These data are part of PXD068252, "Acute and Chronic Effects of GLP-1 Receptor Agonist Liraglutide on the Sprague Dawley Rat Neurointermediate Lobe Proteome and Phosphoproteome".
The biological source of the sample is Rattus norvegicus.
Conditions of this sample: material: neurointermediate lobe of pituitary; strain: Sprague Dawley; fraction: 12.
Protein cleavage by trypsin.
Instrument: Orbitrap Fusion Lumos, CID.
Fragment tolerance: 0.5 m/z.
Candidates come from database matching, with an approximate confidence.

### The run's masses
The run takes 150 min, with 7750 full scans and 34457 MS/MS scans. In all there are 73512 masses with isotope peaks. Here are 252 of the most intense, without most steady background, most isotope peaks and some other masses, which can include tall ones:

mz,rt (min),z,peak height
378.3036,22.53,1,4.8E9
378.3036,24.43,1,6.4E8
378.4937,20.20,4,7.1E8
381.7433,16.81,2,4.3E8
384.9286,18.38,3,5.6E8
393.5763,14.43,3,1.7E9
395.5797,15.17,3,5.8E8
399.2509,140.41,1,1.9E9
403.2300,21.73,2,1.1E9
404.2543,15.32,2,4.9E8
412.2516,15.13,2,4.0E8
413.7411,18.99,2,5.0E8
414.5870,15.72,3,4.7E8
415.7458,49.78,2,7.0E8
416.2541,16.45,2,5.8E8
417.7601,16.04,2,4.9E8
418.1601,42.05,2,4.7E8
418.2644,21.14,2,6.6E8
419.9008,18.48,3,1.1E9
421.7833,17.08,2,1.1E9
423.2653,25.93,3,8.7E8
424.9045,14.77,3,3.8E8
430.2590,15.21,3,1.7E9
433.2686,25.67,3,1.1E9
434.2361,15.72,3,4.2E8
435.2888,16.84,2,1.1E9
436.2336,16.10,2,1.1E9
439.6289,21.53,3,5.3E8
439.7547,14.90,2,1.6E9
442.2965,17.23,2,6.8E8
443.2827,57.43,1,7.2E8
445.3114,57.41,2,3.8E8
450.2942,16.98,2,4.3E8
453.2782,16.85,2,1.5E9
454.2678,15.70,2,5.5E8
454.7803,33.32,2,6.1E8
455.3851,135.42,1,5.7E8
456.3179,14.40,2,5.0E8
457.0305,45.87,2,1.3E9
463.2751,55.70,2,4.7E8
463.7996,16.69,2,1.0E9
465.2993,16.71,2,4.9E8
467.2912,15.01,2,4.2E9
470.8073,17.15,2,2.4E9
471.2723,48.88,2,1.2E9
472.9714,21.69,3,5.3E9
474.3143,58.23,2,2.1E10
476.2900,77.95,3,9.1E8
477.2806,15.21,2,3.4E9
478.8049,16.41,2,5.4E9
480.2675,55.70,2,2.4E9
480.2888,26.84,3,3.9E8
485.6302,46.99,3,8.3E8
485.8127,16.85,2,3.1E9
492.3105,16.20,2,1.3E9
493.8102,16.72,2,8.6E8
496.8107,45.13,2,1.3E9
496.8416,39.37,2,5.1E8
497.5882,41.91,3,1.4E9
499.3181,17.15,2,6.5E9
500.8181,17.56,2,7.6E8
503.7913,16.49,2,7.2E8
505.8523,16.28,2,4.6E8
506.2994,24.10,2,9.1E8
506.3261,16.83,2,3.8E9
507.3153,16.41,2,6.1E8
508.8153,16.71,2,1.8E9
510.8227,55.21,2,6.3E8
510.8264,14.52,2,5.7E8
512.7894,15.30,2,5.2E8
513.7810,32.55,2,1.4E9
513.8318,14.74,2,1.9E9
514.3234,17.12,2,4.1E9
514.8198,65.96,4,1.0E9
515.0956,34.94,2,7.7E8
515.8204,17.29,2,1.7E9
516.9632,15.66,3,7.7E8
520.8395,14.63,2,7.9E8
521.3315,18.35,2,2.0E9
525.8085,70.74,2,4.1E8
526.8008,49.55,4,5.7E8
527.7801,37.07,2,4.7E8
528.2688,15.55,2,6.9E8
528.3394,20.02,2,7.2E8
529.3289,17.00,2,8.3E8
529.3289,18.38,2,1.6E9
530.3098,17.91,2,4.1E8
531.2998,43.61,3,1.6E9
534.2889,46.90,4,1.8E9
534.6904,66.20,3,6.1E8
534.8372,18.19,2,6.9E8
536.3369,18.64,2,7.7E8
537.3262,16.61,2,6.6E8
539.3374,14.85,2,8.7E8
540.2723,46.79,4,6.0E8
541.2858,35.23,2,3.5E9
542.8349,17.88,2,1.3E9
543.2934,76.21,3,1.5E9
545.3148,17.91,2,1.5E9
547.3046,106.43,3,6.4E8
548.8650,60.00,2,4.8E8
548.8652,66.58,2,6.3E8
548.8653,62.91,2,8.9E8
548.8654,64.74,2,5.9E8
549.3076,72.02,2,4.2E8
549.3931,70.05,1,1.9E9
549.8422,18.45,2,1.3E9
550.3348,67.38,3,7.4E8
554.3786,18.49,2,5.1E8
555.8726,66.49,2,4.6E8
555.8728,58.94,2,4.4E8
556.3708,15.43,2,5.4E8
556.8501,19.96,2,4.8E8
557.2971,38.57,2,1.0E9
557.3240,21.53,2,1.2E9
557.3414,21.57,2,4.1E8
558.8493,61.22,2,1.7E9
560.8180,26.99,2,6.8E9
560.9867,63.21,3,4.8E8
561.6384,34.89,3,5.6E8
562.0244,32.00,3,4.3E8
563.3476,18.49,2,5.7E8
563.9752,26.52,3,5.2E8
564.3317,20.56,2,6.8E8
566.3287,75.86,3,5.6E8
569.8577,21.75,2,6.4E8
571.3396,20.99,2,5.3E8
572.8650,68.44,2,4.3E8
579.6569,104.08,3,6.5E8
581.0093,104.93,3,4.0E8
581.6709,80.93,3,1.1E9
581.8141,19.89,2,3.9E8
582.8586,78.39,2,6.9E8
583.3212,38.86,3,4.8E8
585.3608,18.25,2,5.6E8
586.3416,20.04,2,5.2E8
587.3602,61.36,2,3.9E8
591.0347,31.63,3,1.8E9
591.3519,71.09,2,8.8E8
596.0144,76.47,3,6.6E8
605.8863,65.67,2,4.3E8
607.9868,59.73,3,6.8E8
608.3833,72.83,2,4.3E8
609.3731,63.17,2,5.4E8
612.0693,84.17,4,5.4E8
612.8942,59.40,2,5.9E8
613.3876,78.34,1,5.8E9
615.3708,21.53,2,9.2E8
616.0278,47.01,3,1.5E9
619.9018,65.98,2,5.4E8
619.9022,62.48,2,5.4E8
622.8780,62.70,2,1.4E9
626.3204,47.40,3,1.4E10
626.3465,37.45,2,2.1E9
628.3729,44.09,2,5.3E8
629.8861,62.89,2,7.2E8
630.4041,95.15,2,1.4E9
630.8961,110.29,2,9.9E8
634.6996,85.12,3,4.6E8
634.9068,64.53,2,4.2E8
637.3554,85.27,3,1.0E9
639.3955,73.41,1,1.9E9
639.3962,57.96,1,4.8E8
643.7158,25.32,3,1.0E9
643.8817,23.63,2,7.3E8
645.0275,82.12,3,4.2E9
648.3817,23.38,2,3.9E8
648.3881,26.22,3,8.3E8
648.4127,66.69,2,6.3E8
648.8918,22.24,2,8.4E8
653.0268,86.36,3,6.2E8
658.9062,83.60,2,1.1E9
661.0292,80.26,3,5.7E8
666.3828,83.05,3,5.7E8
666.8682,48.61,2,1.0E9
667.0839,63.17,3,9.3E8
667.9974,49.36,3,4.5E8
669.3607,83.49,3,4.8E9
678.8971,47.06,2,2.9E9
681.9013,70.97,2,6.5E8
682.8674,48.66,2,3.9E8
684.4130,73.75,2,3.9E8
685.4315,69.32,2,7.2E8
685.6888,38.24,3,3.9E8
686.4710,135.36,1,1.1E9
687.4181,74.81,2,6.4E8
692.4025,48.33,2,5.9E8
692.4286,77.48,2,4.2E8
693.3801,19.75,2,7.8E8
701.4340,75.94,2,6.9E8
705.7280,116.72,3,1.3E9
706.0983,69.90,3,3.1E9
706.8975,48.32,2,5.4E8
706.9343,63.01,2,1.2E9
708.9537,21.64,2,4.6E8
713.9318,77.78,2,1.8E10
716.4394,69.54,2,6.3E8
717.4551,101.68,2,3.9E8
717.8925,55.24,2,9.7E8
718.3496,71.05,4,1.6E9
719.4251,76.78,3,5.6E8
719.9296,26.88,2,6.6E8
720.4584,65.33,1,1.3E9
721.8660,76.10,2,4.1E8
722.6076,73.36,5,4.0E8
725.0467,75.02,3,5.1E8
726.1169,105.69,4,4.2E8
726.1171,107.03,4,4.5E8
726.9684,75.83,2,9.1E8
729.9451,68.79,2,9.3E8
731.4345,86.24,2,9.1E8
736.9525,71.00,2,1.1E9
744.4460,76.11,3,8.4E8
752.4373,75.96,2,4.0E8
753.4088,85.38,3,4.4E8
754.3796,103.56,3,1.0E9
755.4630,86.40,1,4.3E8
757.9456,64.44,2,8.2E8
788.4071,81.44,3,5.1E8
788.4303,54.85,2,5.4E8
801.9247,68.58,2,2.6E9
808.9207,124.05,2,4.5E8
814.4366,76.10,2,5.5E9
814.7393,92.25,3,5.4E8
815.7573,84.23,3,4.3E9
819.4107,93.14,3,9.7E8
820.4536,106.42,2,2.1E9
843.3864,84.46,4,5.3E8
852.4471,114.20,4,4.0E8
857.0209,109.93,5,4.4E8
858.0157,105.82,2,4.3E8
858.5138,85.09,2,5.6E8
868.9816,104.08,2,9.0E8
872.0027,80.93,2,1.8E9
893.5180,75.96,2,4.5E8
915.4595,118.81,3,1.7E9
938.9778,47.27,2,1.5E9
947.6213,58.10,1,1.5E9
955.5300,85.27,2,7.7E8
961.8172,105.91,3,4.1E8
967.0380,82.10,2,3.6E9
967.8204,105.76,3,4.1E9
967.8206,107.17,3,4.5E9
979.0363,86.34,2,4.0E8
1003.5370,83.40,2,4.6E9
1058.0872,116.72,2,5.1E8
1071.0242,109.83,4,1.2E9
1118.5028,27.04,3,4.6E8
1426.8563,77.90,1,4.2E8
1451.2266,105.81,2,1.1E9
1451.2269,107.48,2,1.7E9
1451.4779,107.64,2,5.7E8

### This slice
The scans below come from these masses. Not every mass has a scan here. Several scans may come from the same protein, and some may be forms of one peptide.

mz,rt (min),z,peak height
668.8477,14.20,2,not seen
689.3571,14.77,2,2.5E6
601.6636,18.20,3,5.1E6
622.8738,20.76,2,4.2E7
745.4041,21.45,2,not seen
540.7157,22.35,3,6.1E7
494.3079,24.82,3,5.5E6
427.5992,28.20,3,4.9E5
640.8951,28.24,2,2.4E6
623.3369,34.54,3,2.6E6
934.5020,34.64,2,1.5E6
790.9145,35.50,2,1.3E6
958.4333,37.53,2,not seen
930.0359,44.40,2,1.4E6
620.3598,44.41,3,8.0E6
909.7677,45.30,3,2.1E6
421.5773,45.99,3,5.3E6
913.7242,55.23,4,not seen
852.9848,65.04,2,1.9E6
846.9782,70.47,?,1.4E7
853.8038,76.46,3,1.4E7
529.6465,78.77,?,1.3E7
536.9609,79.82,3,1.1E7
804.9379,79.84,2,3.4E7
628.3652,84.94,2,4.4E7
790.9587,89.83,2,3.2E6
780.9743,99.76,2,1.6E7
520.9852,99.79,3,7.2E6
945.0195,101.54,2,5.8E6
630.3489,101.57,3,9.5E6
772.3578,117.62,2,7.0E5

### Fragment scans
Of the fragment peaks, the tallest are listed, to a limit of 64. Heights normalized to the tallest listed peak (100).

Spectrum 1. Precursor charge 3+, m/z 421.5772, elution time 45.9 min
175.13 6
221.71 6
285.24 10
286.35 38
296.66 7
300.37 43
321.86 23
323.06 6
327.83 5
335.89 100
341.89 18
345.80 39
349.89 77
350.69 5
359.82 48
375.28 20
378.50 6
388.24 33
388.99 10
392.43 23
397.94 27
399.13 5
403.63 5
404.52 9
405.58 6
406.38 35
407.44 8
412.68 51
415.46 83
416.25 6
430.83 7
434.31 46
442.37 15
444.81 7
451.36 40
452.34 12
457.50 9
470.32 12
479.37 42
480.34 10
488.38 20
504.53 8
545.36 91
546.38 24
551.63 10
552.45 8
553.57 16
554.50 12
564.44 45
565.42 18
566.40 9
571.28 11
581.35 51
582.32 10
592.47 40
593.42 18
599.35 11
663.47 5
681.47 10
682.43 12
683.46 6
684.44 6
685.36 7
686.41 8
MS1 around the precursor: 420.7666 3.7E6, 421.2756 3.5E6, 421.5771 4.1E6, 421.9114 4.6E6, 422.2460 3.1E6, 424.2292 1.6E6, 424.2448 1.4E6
Candidate: (+304.21)-EFHGIISR (confidence 0.98)
Annotated peaks:
y5 545.36
y7^2 415.46
b2 581.35
b3^2 359.82
b1 434.31
a1 406.38
b4^2 388.24
y5 13C 546.38
y4 488.38
y3 375.28
y6^2 341.89
y6 682.43
b2 13C 582.32
b5^2 444.81
y1 175.13
y6 13C 683.46

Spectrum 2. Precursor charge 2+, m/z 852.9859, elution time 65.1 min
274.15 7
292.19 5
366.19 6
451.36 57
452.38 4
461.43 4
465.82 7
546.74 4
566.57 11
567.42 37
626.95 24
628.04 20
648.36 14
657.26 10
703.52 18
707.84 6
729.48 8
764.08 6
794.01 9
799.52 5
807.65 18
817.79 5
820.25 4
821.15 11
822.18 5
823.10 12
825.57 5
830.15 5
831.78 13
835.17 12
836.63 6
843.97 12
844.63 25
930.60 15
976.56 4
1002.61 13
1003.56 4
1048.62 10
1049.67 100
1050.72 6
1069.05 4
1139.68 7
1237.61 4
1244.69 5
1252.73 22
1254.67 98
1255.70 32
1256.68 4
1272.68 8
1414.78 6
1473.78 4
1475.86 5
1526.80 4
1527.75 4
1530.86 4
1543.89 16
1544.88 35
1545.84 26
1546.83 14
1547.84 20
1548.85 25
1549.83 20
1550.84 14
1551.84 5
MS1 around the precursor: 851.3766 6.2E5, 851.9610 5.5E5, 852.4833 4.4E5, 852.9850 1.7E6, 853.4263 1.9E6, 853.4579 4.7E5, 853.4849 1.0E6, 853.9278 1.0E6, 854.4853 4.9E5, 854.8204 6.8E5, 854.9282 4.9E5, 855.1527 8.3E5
Candidate: (+304.21)-RLEC(+57.02)LYDK(+304.21) (confidence 0.95)
Annotated peaks:
b7 1254.67
y1 451.36
b7 13C 1255.70
b3 703.52
y5 1002.61
parent-H2O^2 843.97
y2 or y6^2 566.57
y3 729.48
b6 1139.68
y7 1244.69
y4-NH3 825.57
y5 13C 1003.56
b7-NH3 1237.61
y1 13C 452.38
b5 976.56
b1 461.43

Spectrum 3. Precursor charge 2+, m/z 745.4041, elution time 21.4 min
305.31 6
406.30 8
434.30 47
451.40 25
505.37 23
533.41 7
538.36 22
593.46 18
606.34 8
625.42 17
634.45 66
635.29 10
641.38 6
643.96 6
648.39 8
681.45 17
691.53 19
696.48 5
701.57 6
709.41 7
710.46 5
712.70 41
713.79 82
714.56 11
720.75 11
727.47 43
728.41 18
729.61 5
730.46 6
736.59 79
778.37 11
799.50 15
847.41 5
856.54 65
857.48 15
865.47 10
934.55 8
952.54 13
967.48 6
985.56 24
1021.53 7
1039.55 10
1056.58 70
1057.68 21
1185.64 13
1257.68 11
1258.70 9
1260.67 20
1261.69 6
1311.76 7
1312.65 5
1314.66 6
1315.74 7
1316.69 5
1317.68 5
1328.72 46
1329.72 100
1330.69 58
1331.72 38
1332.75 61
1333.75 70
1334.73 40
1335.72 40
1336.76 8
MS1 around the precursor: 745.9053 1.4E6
Candidate: (+304.21)-EAEGSSSSK(+304.21) (confidence 0.99)
Annotated peaks:
parent-H2O^2 736.59
y8 1056.58
b3 634.45
y6 856.54
b1 434.30
y1 451.40
y7 985.56
b2 505.37
y2 538.36
y8 13C 1057.68
b4 691.53
y3 625.42
y5 799.50
y6 13C 857.48
b7 952.54
b5 778.37
b6 865.47
b8 1039.55
b3 13C 635.29
a3 606.34
b7-H2O 934.55
a1 406.30
b8-H2O 1021.53
y7-H2O 967.48
b6-H2O 847.41

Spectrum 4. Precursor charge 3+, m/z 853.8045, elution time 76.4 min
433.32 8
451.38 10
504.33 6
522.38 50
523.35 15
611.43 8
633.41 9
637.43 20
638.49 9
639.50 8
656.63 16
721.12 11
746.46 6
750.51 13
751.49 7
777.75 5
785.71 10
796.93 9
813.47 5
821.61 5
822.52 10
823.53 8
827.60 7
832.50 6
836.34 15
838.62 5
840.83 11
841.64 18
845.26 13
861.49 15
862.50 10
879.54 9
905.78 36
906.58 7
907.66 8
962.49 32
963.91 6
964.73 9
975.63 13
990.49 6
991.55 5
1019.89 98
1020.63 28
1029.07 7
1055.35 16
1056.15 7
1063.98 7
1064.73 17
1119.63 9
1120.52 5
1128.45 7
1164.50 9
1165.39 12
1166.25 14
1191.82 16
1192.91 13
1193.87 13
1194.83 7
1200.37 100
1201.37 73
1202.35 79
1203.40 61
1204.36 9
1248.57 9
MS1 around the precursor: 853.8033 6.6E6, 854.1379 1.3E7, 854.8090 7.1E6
Candidate: (+304.21)-QAELDEEEK(+304.21)EIDAK(+304.21) (confidence 0.99)
Annotated peaks:
b12^2 1019.89
y2 522.38
b10^2 905.78
b11^2 962.49
y3 637.43
b13^2 or y13-H2O^2 1055.35
y6^2 656.63
b5 861.49
y2 13C 523.35
y4 750.51
y7^2 721.12
y1 451.38
y8^2 785.71
b5 13C 862.50
b3 633.41
y5 879.54
y3 13C 638.49
b7 1119.63
b8 1248.57
y10^2 907.66
y4 13C 751.49
y13^2 1063.98
b6 990.49
b4 746.46
y11^2 963.91
b7 13C 1120.52

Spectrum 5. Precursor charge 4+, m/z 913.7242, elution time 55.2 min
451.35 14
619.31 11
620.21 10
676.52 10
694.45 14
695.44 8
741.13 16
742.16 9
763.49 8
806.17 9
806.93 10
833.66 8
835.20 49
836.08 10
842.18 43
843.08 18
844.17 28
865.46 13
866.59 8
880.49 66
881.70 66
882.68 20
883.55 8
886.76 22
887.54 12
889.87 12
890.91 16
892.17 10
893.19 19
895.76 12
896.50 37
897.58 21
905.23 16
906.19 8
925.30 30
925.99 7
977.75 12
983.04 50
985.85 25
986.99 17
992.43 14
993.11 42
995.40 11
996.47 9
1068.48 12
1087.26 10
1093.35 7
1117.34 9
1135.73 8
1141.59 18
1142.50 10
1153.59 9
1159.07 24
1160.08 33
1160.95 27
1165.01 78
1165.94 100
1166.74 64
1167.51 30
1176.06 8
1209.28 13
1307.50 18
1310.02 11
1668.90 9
Candidate: (+304.21)-AENK(+304.21)GENESDEGDK(+304.21)IQDGENEK(+304.21) (confidence 0.99)
Annotated peaks:
y5 880.49
y9^2 835.20
b10^2 842.18
b15^3 844.17
y12^2 985.85
b16^3 886.76
b8^2 741.13
y3 694.45
b13^2 992.43
y1 451.35
b3 or b6^2 619.31
y6 995.40
b7^2 or y3-H2O 676.52
y6 13C 996.47
y9 1668.90
y3 13C 695.44
b12-H2O^2 925.99
y21^3 1093.35

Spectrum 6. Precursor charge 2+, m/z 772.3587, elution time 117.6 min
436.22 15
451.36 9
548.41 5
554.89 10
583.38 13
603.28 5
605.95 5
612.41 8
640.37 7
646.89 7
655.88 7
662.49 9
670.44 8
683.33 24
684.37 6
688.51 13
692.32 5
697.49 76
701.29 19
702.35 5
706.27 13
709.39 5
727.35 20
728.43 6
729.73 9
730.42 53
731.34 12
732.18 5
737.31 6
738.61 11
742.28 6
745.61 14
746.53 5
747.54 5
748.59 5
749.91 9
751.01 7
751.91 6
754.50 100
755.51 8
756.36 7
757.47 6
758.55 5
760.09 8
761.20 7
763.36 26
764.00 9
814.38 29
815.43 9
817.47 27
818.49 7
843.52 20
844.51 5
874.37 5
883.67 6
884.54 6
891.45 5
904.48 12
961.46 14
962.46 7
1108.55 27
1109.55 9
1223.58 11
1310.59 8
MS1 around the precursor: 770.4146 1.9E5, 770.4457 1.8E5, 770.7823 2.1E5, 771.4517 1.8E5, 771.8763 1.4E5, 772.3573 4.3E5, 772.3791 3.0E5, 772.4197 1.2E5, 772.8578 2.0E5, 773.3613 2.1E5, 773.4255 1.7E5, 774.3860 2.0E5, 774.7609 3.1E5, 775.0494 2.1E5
Candidate: (+304.21)-MFSFSGFDSTN (confidence 0.99)
Annotated peaks:
y10 or b7 1108.55
b4 817.47
parent-H2O^2 763.36
y7 727.35
y4 or b1 436.22
y9 961.46
b2 or y5 583.38
b5 904.48
b8 1223.58
b3 670.44
b9 1310.59
y9 13C 962.46
b4 13C 818.49
y6 640.37
y7 13C 728.43
y8 874.37
y7-H2O 709.39

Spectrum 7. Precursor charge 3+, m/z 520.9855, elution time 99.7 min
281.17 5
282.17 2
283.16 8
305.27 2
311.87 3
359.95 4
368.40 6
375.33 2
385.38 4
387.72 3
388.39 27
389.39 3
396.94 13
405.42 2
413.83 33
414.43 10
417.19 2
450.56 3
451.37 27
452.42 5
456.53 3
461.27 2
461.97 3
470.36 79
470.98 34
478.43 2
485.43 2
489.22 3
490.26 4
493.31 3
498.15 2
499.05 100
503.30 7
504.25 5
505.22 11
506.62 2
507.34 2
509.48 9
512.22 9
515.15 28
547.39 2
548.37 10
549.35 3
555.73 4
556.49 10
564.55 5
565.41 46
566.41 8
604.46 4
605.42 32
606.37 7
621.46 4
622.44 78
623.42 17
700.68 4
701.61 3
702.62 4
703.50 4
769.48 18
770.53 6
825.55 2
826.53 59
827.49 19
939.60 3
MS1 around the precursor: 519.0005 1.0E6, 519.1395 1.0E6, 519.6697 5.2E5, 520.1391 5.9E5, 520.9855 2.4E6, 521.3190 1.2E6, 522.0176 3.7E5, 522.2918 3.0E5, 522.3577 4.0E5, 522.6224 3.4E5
Candidate: (+304.21)-FAVFGLGNK(+304.21) (confidence 0.99)
Annotated peaks:
b7^2 499.05
y6^2 or b6^2 470.36
y3 or b3 622.44
b5 826.53
y2 565.41
b5^2 413.83
parent-H2O^3 515.15
y1 451.37
b5 13C 827.49
b4 769.48
y5^2 396.94
y2-NH3 548.37
y2^2 283.16
y2 13C 566.41
b4 13C 770.53
y4^2 368.40
y2-NH3 13C 549.35

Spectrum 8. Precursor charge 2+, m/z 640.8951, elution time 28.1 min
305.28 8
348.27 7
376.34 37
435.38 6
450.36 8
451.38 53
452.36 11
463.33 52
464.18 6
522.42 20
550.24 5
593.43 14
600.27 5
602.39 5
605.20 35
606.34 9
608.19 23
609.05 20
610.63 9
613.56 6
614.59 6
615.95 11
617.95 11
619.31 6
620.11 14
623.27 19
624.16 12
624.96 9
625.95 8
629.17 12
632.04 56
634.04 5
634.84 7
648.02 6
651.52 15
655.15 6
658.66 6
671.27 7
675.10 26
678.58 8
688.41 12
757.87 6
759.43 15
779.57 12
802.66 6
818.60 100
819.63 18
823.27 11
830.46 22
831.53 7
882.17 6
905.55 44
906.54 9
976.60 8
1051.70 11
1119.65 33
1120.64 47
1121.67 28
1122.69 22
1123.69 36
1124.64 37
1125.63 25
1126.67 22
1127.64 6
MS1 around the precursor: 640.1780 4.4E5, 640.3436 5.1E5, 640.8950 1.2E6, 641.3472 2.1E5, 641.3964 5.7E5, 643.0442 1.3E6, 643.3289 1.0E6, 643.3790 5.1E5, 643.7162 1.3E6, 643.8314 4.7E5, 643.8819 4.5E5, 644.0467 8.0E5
Candidate: (+304.21)-ASPQAAK(+304.21) (confidence 0.90)
Annotated peaks:
y5 818.60
parent-H2O^2 632.04
y1 451.38
b2 463.33
y6 905.55
b1 376.34
b6 830.46
y2 522.42
y5 13C 819.63
b5 759.43
y3 593.43
b4 688.41
y1 13C 452.36
y6 13C 906.54
a1 348.27
b6 13C 831.53
a2 435.38
b2 13C 464.18

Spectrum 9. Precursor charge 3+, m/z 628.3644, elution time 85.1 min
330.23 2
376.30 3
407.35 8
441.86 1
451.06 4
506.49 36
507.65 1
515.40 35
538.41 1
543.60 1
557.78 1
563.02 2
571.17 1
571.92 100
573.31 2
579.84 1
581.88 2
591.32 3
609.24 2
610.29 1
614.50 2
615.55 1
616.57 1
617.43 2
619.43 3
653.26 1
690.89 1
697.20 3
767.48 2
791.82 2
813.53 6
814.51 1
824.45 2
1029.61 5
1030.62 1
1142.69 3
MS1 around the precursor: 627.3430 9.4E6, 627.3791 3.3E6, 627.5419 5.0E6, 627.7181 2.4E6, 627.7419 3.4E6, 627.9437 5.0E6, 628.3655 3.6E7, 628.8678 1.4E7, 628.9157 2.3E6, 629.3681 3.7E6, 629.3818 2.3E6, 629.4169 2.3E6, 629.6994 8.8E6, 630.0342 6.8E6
Candidate: no peptide assigned

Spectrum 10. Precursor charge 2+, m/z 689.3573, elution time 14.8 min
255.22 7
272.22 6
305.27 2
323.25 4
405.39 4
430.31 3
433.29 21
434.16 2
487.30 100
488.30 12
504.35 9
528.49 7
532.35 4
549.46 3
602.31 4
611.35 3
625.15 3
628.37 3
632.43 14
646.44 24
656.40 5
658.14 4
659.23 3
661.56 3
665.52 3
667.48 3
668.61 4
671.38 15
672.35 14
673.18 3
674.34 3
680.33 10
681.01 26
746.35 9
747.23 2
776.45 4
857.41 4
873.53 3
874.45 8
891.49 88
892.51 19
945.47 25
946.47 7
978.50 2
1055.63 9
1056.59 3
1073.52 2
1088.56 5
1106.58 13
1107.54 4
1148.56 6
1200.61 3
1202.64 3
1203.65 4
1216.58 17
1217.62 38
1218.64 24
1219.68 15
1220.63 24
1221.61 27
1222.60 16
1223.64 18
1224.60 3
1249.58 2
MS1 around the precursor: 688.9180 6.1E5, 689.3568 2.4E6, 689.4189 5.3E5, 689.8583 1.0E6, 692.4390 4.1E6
Candidate: (+304.21)-QAQGSDSQPR (confidence 0.99)
Annotated peaks:
y4 487.30
b6 891.49
y9 945.47
b1 433.29
b6 13C 892.51
b4-H2O or y6-H2O 671.38
b3 632.43
b8 1106.58
y4 13C 488.30
parent-H2O^2 680.33
y7 746.35
b2 504.35
y8 874.45
y9 13C 946.47
y2-NH3 255.22
y2 272.22
b8-H2O 1088.56
b9 1203.65
y8-NH3 857.41
a1 405.39
b8 13C 1107.54
b5 776.45
y5 602.31
a4 661.56
b6-H2O 873.53
y7 13C 747.23
b1 13C 434.16
b7 978.50

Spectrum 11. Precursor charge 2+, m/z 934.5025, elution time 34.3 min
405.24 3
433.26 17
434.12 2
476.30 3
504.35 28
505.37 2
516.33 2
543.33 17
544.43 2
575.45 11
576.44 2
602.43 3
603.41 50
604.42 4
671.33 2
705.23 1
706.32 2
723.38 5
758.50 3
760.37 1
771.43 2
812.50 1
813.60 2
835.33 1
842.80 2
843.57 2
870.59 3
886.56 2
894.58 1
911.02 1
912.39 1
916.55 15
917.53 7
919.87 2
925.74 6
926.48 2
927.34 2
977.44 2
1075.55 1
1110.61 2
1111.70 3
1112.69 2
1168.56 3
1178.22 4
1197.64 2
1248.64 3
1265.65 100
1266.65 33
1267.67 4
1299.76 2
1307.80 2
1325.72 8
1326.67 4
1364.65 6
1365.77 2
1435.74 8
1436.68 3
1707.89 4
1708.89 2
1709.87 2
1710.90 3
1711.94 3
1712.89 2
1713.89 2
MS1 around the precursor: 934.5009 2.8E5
Candidate: (+304.21)-QAVPGPQQSQPPSSR (confidence 0.99)
Annotated peaks:
y12 1265.65
b3 603.41
y12 13C 1266.65
b2 504.35
y5 543.33
b1 433.26
a3 575.45
b10 1325.72
y14 1435.74
y13 1364.65
parent-H2O^2 925.74
b3 13C 604.42
b10 13C 1326.67
a2 476.30
y14 13C 1436.68
y11 1168.56
y10 1111.70
y12-NH3 1248.64
y7 758.50
a1 405.24
y5 13C 544.43
y6 671.33
b1 13C 434.12
b8 1110.61
b9 1197.64
y13 13C 1365.77
y10 13C 1112.69
b2 13C 505.37

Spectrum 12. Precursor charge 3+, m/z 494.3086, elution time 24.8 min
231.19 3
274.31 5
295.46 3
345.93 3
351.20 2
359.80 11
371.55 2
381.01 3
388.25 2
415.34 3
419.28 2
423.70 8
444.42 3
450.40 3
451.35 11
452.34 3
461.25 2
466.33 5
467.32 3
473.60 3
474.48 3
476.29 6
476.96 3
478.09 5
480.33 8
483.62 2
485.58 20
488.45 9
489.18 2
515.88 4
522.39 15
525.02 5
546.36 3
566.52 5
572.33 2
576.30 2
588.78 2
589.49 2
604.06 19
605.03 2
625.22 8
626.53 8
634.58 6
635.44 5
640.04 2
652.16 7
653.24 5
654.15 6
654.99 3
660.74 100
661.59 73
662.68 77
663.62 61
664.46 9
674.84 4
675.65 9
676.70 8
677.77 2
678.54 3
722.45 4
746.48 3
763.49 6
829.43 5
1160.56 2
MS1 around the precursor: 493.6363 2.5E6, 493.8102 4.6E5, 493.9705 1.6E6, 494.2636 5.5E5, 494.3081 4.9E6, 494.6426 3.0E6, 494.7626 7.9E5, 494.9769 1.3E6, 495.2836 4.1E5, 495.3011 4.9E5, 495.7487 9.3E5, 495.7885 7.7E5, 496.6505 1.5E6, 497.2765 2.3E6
Candidate: (+304.21)-RQEQIAK(+304.21) (confidence 0.90)
Annotated peaks:
y2 522.39
b3^2 359.80
y1 451.35
parent-H2O^3 488.45
b4^2 423.70
b5^2 480.33
y4 763.49
b6^2 515.88
y1 13C 452.34
b1 461.25
b2-NH3 572.33
b2 589.49

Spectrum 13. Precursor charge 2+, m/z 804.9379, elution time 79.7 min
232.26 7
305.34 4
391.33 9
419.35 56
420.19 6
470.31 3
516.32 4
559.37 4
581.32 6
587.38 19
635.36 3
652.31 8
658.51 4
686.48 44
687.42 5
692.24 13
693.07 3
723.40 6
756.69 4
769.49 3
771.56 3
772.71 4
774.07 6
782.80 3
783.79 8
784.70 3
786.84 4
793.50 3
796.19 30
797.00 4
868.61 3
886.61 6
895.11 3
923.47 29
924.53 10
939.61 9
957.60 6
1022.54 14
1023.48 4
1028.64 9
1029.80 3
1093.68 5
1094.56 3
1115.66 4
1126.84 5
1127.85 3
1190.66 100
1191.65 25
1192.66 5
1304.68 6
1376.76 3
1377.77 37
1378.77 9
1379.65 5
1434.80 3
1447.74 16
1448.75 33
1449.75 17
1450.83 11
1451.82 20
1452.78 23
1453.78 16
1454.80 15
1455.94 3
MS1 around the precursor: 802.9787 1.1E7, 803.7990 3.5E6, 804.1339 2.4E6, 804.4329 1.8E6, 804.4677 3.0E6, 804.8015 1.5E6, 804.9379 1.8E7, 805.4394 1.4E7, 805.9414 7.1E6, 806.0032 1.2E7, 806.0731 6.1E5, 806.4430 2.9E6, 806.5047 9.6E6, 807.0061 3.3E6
Candidate: (+304.21)-NPAVLSAASFDGR (confidence 0.99)
Annotated peaks:
y12 1190.66
b1 419.35
b4 686.48
b11 1377.77
parent-H2O^2 796.19
y9 923.47
y12 13C 1191.65
b3 587.38
y10 1022.54
y9 13C 924.53
b11 13C 1378.77
b8 1028.64
b7-H2O 939.61
a1 391.33
y6 652.31
y2 232.26
y5 581.32
b7 957.60
b6 886.61
b1 13C 420.19
y7 723.40
b4 13C 687.42
y11 1093.68
b9 1115.66
a4 658.51
b2 516.32
a3 559.37
y10 13C 1023.48
b12 1434.80
b6-H2O 868.61
y6-NH3 635.36
y11 13C 1094.56
a5 771.56
b8 13C 1029.80

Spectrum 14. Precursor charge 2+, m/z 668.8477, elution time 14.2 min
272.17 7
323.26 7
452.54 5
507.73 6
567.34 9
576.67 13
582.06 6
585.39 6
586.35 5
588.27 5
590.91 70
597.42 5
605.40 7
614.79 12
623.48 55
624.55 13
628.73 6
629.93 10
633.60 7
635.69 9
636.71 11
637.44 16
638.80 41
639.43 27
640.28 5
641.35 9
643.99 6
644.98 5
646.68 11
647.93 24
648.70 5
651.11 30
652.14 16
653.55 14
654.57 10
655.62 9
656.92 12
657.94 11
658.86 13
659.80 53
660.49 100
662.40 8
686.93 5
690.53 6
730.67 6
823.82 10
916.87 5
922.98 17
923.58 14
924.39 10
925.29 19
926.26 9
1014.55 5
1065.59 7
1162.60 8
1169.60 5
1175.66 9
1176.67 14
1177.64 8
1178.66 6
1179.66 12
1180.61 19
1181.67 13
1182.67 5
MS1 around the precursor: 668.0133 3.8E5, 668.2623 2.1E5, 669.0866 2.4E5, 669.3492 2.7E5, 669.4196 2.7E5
Candidate: (+304.21)-GHSC(+57.02)YRPR (confidence 0.85)
Annotated peaks:
parent-H2O^2 659.80
b7 1162.60
b6 1065.59
y2 272.17

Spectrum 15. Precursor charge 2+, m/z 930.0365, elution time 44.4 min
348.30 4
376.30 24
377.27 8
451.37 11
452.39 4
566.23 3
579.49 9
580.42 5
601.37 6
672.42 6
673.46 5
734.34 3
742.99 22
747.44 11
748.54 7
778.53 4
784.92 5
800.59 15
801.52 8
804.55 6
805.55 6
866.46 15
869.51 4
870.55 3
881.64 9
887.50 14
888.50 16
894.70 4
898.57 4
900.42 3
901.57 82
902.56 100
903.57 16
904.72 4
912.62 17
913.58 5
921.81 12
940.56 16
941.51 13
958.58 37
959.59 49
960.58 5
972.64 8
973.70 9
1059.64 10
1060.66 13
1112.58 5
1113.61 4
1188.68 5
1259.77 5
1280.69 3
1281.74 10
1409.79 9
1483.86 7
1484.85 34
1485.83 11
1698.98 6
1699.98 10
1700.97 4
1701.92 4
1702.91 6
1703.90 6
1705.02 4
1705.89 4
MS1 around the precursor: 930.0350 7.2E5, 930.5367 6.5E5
Candidate: (+304.21)-APQAQSAPGPAGAK(+304.21) (confidence 0.99)
Annotated peaks:
y7 901.57
b7 958.58
b1 376.30
b7-H2O 940.56
b5 800.59
b6 887.50
y1 451.37
y5 747.44
y9 1059.64
y3 579.49
b5 13C 801.52
y8 972.64
b1 13C 377.27
y13 1483.86
b3 601.37
y6 804.55
b4 672.42
b9 1112.58
y3 13C 580.42
a1 348.30
b9 13C 1113.61
b6-H2O 869.51
y1 13C 452.39
b11 1280.69

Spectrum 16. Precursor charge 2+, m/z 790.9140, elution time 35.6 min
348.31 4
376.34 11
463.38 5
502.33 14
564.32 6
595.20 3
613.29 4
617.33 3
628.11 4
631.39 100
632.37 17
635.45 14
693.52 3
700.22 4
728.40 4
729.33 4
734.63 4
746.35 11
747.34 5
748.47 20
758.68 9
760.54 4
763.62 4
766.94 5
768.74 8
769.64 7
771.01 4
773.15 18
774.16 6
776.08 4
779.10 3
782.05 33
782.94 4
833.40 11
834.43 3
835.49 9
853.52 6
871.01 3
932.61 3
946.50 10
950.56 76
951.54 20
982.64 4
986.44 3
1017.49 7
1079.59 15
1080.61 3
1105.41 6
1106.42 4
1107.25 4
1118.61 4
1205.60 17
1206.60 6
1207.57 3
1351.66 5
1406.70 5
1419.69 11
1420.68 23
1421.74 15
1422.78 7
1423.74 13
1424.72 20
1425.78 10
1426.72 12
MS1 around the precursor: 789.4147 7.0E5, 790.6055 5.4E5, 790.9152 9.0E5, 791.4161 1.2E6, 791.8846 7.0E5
Candidate: (+304.21)-ASTALSN(+0.98)EQQAR (confidence 0.99)
Annotated peaks:
y5 631.39
b7 950.56
parent-H2O^2 782.05
b7 13C 951.54
b5 748.47
y11 1205.60
y5 13C 632.37
b8 1079.59
b4 635.45
y4 502.33
b1 376.34
y7 833.40
y6 746.35
y8 946.50
b6 835.49
y9 1017.49
b3 564.32
y11 13C 1206.60
b11 1406.70
b2 463.38
y6 13C 747.34
y6-H2O 728.40
y10 1118.61
y5-H2O 613.29
a1 348.31
b7-H2O 932.61
b8 13C 1080.61
y7 13C 834.43
b4-H2O 617.33

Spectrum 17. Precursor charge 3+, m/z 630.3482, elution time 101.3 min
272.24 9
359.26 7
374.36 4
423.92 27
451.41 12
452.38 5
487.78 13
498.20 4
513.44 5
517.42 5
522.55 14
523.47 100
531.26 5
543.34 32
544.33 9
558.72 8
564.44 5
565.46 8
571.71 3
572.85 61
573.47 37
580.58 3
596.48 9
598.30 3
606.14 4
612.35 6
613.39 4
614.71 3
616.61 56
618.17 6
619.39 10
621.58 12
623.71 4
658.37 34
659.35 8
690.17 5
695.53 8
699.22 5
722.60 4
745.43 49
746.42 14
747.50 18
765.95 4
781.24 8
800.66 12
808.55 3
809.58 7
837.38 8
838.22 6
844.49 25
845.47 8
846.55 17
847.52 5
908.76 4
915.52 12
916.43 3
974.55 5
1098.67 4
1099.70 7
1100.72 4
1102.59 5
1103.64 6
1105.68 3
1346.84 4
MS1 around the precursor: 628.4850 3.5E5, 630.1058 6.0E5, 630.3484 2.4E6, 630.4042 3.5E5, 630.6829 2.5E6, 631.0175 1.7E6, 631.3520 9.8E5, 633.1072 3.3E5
Candidate: (+304.21)-LSELVQAVSDPSSPR (confidence 0.99)
Annotated peaks:
b7^2 523.47
b8^2 572.85
b9^2 616.61
y7 745.43
y6 658.37
y5 543.34
b5^2 423.92
y8 844.49
b4 747.50
b5 846.55
y10^2 522.55
y7 13C 746.42
b6^2 487.78
y9 915.52
b13-H2O^2 800.66
y12-H2O^2 619.39
y5 13C 544.33
y2 272.24
y6 13C 659.35
y8 13C 845.47
y3 359.26
b13^2 809.58
b6 974.55
b5 13C 847.52
b11^2 722.60
b12^2 765.95
b10 1346.84
y9 13C 916.43

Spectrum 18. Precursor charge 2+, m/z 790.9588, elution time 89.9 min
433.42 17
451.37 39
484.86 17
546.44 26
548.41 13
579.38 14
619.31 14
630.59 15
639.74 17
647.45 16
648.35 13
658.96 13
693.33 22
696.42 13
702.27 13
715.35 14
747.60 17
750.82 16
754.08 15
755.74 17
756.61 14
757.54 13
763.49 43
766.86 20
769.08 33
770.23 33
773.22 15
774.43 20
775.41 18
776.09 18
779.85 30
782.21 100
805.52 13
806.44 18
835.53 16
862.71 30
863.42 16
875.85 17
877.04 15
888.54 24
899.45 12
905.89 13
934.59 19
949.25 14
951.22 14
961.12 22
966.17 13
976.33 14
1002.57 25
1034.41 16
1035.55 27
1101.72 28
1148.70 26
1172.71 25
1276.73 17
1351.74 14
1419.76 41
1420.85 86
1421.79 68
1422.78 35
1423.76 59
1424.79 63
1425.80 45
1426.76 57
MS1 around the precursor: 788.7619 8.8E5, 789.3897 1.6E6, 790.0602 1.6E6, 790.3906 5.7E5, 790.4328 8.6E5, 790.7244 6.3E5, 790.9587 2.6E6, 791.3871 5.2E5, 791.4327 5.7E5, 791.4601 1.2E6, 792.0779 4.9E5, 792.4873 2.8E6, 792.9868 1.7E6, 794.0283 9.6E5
Candidate: (+304.21)-GALTQLNVAFSR (confidence 0.99)
Annotated peaks:
parent-H2O^2 782.21
b8 1101.72
y9 1035.55
y10 1148.70
b3 546.44
b7 1002.57
b9 1172.71
b6 888.54
y6 693.33
y8 934.59
y7 806.44
b2 433.42
b4 647.45
y5 579.38

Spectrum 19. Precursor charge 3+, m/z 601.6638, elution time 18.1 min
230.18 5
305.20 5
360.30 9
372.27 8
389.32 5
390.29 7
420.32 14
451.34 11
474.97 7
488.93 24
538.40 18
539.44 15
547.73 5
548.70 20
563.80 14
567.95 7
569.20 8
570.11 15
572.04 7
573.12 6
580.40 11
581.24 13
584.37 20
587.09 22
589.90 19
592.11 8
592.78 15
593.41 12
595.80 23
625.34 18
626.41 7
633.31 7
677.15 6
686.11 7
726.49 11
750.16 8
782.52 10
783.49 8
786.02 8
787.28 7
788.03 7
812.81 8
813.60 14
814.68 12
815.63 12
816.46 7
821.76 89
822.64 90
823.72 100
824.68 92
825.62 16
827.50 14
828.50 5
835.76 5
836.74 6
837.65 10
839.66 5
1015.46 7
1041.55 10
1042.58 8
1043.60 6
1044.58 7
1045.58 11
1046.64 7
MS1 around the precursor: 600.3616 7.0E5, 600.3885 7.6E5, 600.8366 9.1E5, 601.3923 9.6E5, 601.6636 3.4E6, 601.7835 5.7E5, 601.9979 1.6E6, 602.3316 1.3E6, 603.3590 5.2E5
Candidate: (+304.21)-REEQETTSSK(+304.21) (confidence 0.99)
Annotated peaks:
b5^2 488.93
parent-H2O^3 595.80
b7^2 589.90
y2 538.40
y3 625.34
y5 827.50
y1 451.34
y4 726.49
b3^2 360.30
b8^2 633.31
y3 13C 626.41
y5 13C 828.50

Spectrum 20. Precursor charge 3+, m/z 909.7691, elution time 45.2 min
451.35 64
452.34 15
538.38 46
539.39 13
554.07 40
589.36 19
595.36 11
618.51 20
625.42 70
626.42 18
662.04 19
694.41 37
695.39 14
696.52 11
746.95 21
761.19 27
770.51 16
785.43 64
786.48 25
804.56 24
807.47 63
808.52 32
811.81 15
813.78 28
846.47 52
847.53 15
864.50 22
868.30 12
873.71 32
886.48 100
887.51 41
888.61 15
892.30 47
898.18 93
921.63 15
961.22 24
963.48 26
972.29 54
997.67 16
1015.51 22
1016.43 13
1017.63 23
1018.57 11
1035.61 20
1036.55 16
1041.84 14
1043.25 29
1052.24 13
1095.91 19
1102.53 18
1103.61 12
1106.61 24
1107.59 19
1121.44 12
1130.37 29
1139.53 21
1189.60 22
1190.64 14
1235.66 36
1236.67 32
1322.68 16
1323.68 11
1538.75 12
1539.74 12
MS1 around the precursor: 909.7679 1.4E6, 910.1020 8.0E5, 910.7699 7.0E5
Candidate: (+304.21)-SSSQLGGNAESSESSETC(+57.02)SSK(+304.21) (confidence 0.99)
Annotated peaks:
y5 886.48
y3 625.42
y4 785.43
y1 451.35
b5 807.47
b17^2 972.29
b6-H2O 846.47
y2 538.38
y5 13C 887.51
b9^2 554.07
b4 694.41
b10 1235.66
b5 13C 808.52
b10 13C 1236.67
y4 13C 786.48
b9 1106.61
y16^2 961.22
b14-H2O^2 804.56
y17^2 or b8-H2O 1017.63
b6 864.50
y6 1015.51
y8 1189.60
y11^2 746.95
b10^2 618.51
b8 1035.61
b9 13C 1107.59
b11^2 662.04
y7 1102.53
y3 13C 626.42
b8 13C 1036.55
b11 1322.68
y12^2 811.81
b6-H2O 13C 847.53
b16^2 or b7 921.63
y1 13C 452.34
b4 13C 695.39
y8 13C 1190.64
y6 13C 1016.43
b18^2 1052.24
y2 13C 539.39
y7 13C 1103.61
b13 1538.75
b13 13C 1539.74
y8^2 595.36
b11 13C 1323.68

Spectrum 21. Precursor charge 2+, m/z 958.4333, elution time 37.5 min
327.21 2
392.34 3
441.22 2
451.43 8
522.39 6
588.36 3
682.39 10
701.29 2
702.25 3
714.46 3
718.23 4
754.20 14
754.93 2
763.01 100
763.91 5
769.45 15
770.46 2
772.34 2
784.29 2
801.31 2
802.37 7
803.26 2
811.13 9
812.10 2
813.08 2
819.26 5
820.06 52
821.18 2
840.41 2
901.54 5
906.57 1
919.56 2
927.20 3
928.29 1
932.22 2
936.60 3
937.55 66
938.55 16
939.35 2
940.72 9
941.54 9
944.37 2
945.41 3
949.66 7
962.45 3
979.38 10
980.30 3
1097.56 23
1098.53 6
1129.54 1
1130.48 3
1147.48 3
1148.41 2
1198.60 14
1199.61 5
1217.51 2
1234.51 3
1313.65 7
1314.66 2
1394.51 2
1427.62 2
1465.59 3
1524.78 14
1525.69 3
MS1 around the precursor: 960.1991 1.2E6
Candidate: NYNPNDTC(+57.02)PASC(+57.02)AK(+304.21) (confidence 0.99)
Annotated peaks:
y11^2 763.01
y6 937.55
y12^2 820.06
y7 1097.56
y6 13C 938.55
y4 769.45
y8 1198.60
y11 1524.78
y3 682.39
b8 979.38
y12-H2O^2 811.13
y1 451.43
y9 1313.65
b7-NH3 802.37
parent-H2O^2 949.66
y7 13C 1098.53
y2 522.39
y13^2 901.54
b7 819.26
y8 13C 1199.61
b6 718.23
y11 13C 1525.69
b13 1465.59
b8-NH3 962.45
b10-NH3 1130.48
y10^2 714.46
b10 1147.48
b11 1234.51
b8 13C 980.30
b7-H2O 801.31
y9 13C 1314.66
y4 13C 770.46
b7-NH3 13C 803.26
b6-NH3 701.29
b11-NH3 1217.51
b12 1394.51
y5 840.41
y6-H2O 919.56
b10 13C 1148.41
b10-H2O 1129.54

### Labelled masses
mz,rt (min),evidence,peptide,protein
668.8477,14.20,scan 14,(+304.21)-GHSC(+57.02)YRPR,Rps6
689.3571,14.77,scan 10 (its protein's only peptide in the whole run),(+304.21)-QAQGSDSQPR,Smpd4 (rests on one peptide)
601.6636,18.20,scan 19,(+304.21)-REEQETTSSK(+304.21),Tpr
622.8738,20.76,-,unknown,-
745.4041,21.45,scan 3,(+304.21)-EAEGSSSSK(+304.21),Med12
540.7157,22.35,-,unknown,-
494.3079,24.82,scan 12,(+304.21)-RQEQIAK(+304.21),Rps6
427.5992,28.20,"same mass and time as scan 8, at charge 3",(+304.21)-ASPQAAK(+304.21),Bsn
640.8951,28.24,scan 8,(+304.21)-ASPQAAK(+304.21),Bsn
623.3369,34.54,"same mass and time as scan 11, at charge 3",(+304.21)-QAVPGPQQSQPPSSR,Bsn
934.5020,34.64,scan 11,(+304.21)-QAVPGPQQSQPPSSR,Bsn
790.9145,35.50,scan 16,(+304.21)-ASTALSN(+0.98)EQQAR,Tpr
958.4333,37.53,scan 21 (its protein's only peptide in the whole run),NYNPNDTC(+57.02)PASC(+57.02)AK(+304.21),Tspan13 (rests on one peptide)
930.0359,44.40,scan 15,(+304.21)-APQAQSAPGPAGAK(+304.21),Bsn
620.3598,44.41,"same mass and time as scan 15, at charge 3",(+304.21)-APQAQSAPGPAGAK(+304.21),Bsn
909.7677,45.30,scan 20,(+304.21)-SSSQLGGNAESSESSETC(+57.02)SSK(+304.21),Cnot10
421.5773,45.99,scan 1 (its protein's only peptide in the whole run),(+304.21)-EFHGIISR,Chn2 (rests on one peptide)
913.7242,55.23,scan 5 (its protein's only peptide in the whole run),(+304.21)-AENK(+304.21)GENESDEGDK(+304.21)IQDGENEK(+304.21),Smarcc1 (rests on one peptide)
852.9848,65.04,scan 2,(+304.21)-RLEC(+57.02)LYDK(+304.21),Sec31a
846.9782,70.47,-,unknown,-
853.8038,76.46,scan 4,(+304.21)-QAELDEEEK(+304.21)EIDAK(+304.21),Bsn (or a close relative)
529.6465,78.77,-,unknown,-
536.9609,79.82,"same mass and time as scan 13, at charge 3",(+304.21)-NPAVLSAASFDGR,Sec31a
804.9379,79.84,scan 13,(+304.21)-NPAVLSAASFDGR,Sec31a
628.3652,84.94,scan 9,unknown,-
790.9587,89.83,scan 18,(+304.21)-GALTQLNVAFSR,Por
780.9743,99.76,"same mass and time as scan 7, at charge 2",(+304.21)-FAVFGLGNK(+304.21),Por
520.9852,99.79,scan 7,(+304.21)-FAVFGLGNK(+304.21),Por
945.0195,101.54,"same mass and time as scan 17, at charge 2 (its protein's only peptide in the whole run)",(+304.21)-LSELVQAVSDPSSPR,Tpp1 (rests on one peptide)
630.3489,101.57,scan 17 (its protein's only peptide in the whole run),(+304.21)-LSELVQAVSDPSSPR,Tpp1 (rests on one peptide)
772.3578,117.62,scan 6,(+304.21)-MFSFSGFDSTN,Dnajb9

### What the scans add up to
- Scans 2 and 13: 2 peptides of Protein transport protein Sec31A (Sec31a, Q9Z2Q1). These scans cover residues 315-327 and 1178-1185 of its 1249 residues.
- Scans 4, 8, 11 and 15: 4 peptides of Protein bassoon (Bsn, O88778). These scans cover residues 569-575, 2956-2969, 3746-3760 and 3871-3884 of its 3938 residues. 1 of the peptides could also come from a close relative.
- Scans 7 and 18: 2 peptides of NADPH--cytochrome P450 reductase (Por, P00388). These scans cover residues 168-176 and 586-597 of its 678 residues.
- Scans 12 and 14: 2 peptides of Small ribosomal subunit protein eS6 (Rps6, P62755). These scans cover residues 80-87 and 224-230 of its 249 residues.
- Scans 16 and 19: 2 peptides of Nucleoprotein TPR (Tpr, F1MA98). These scans cover residues 566-575 and 1054-1065 of its 2360 residues.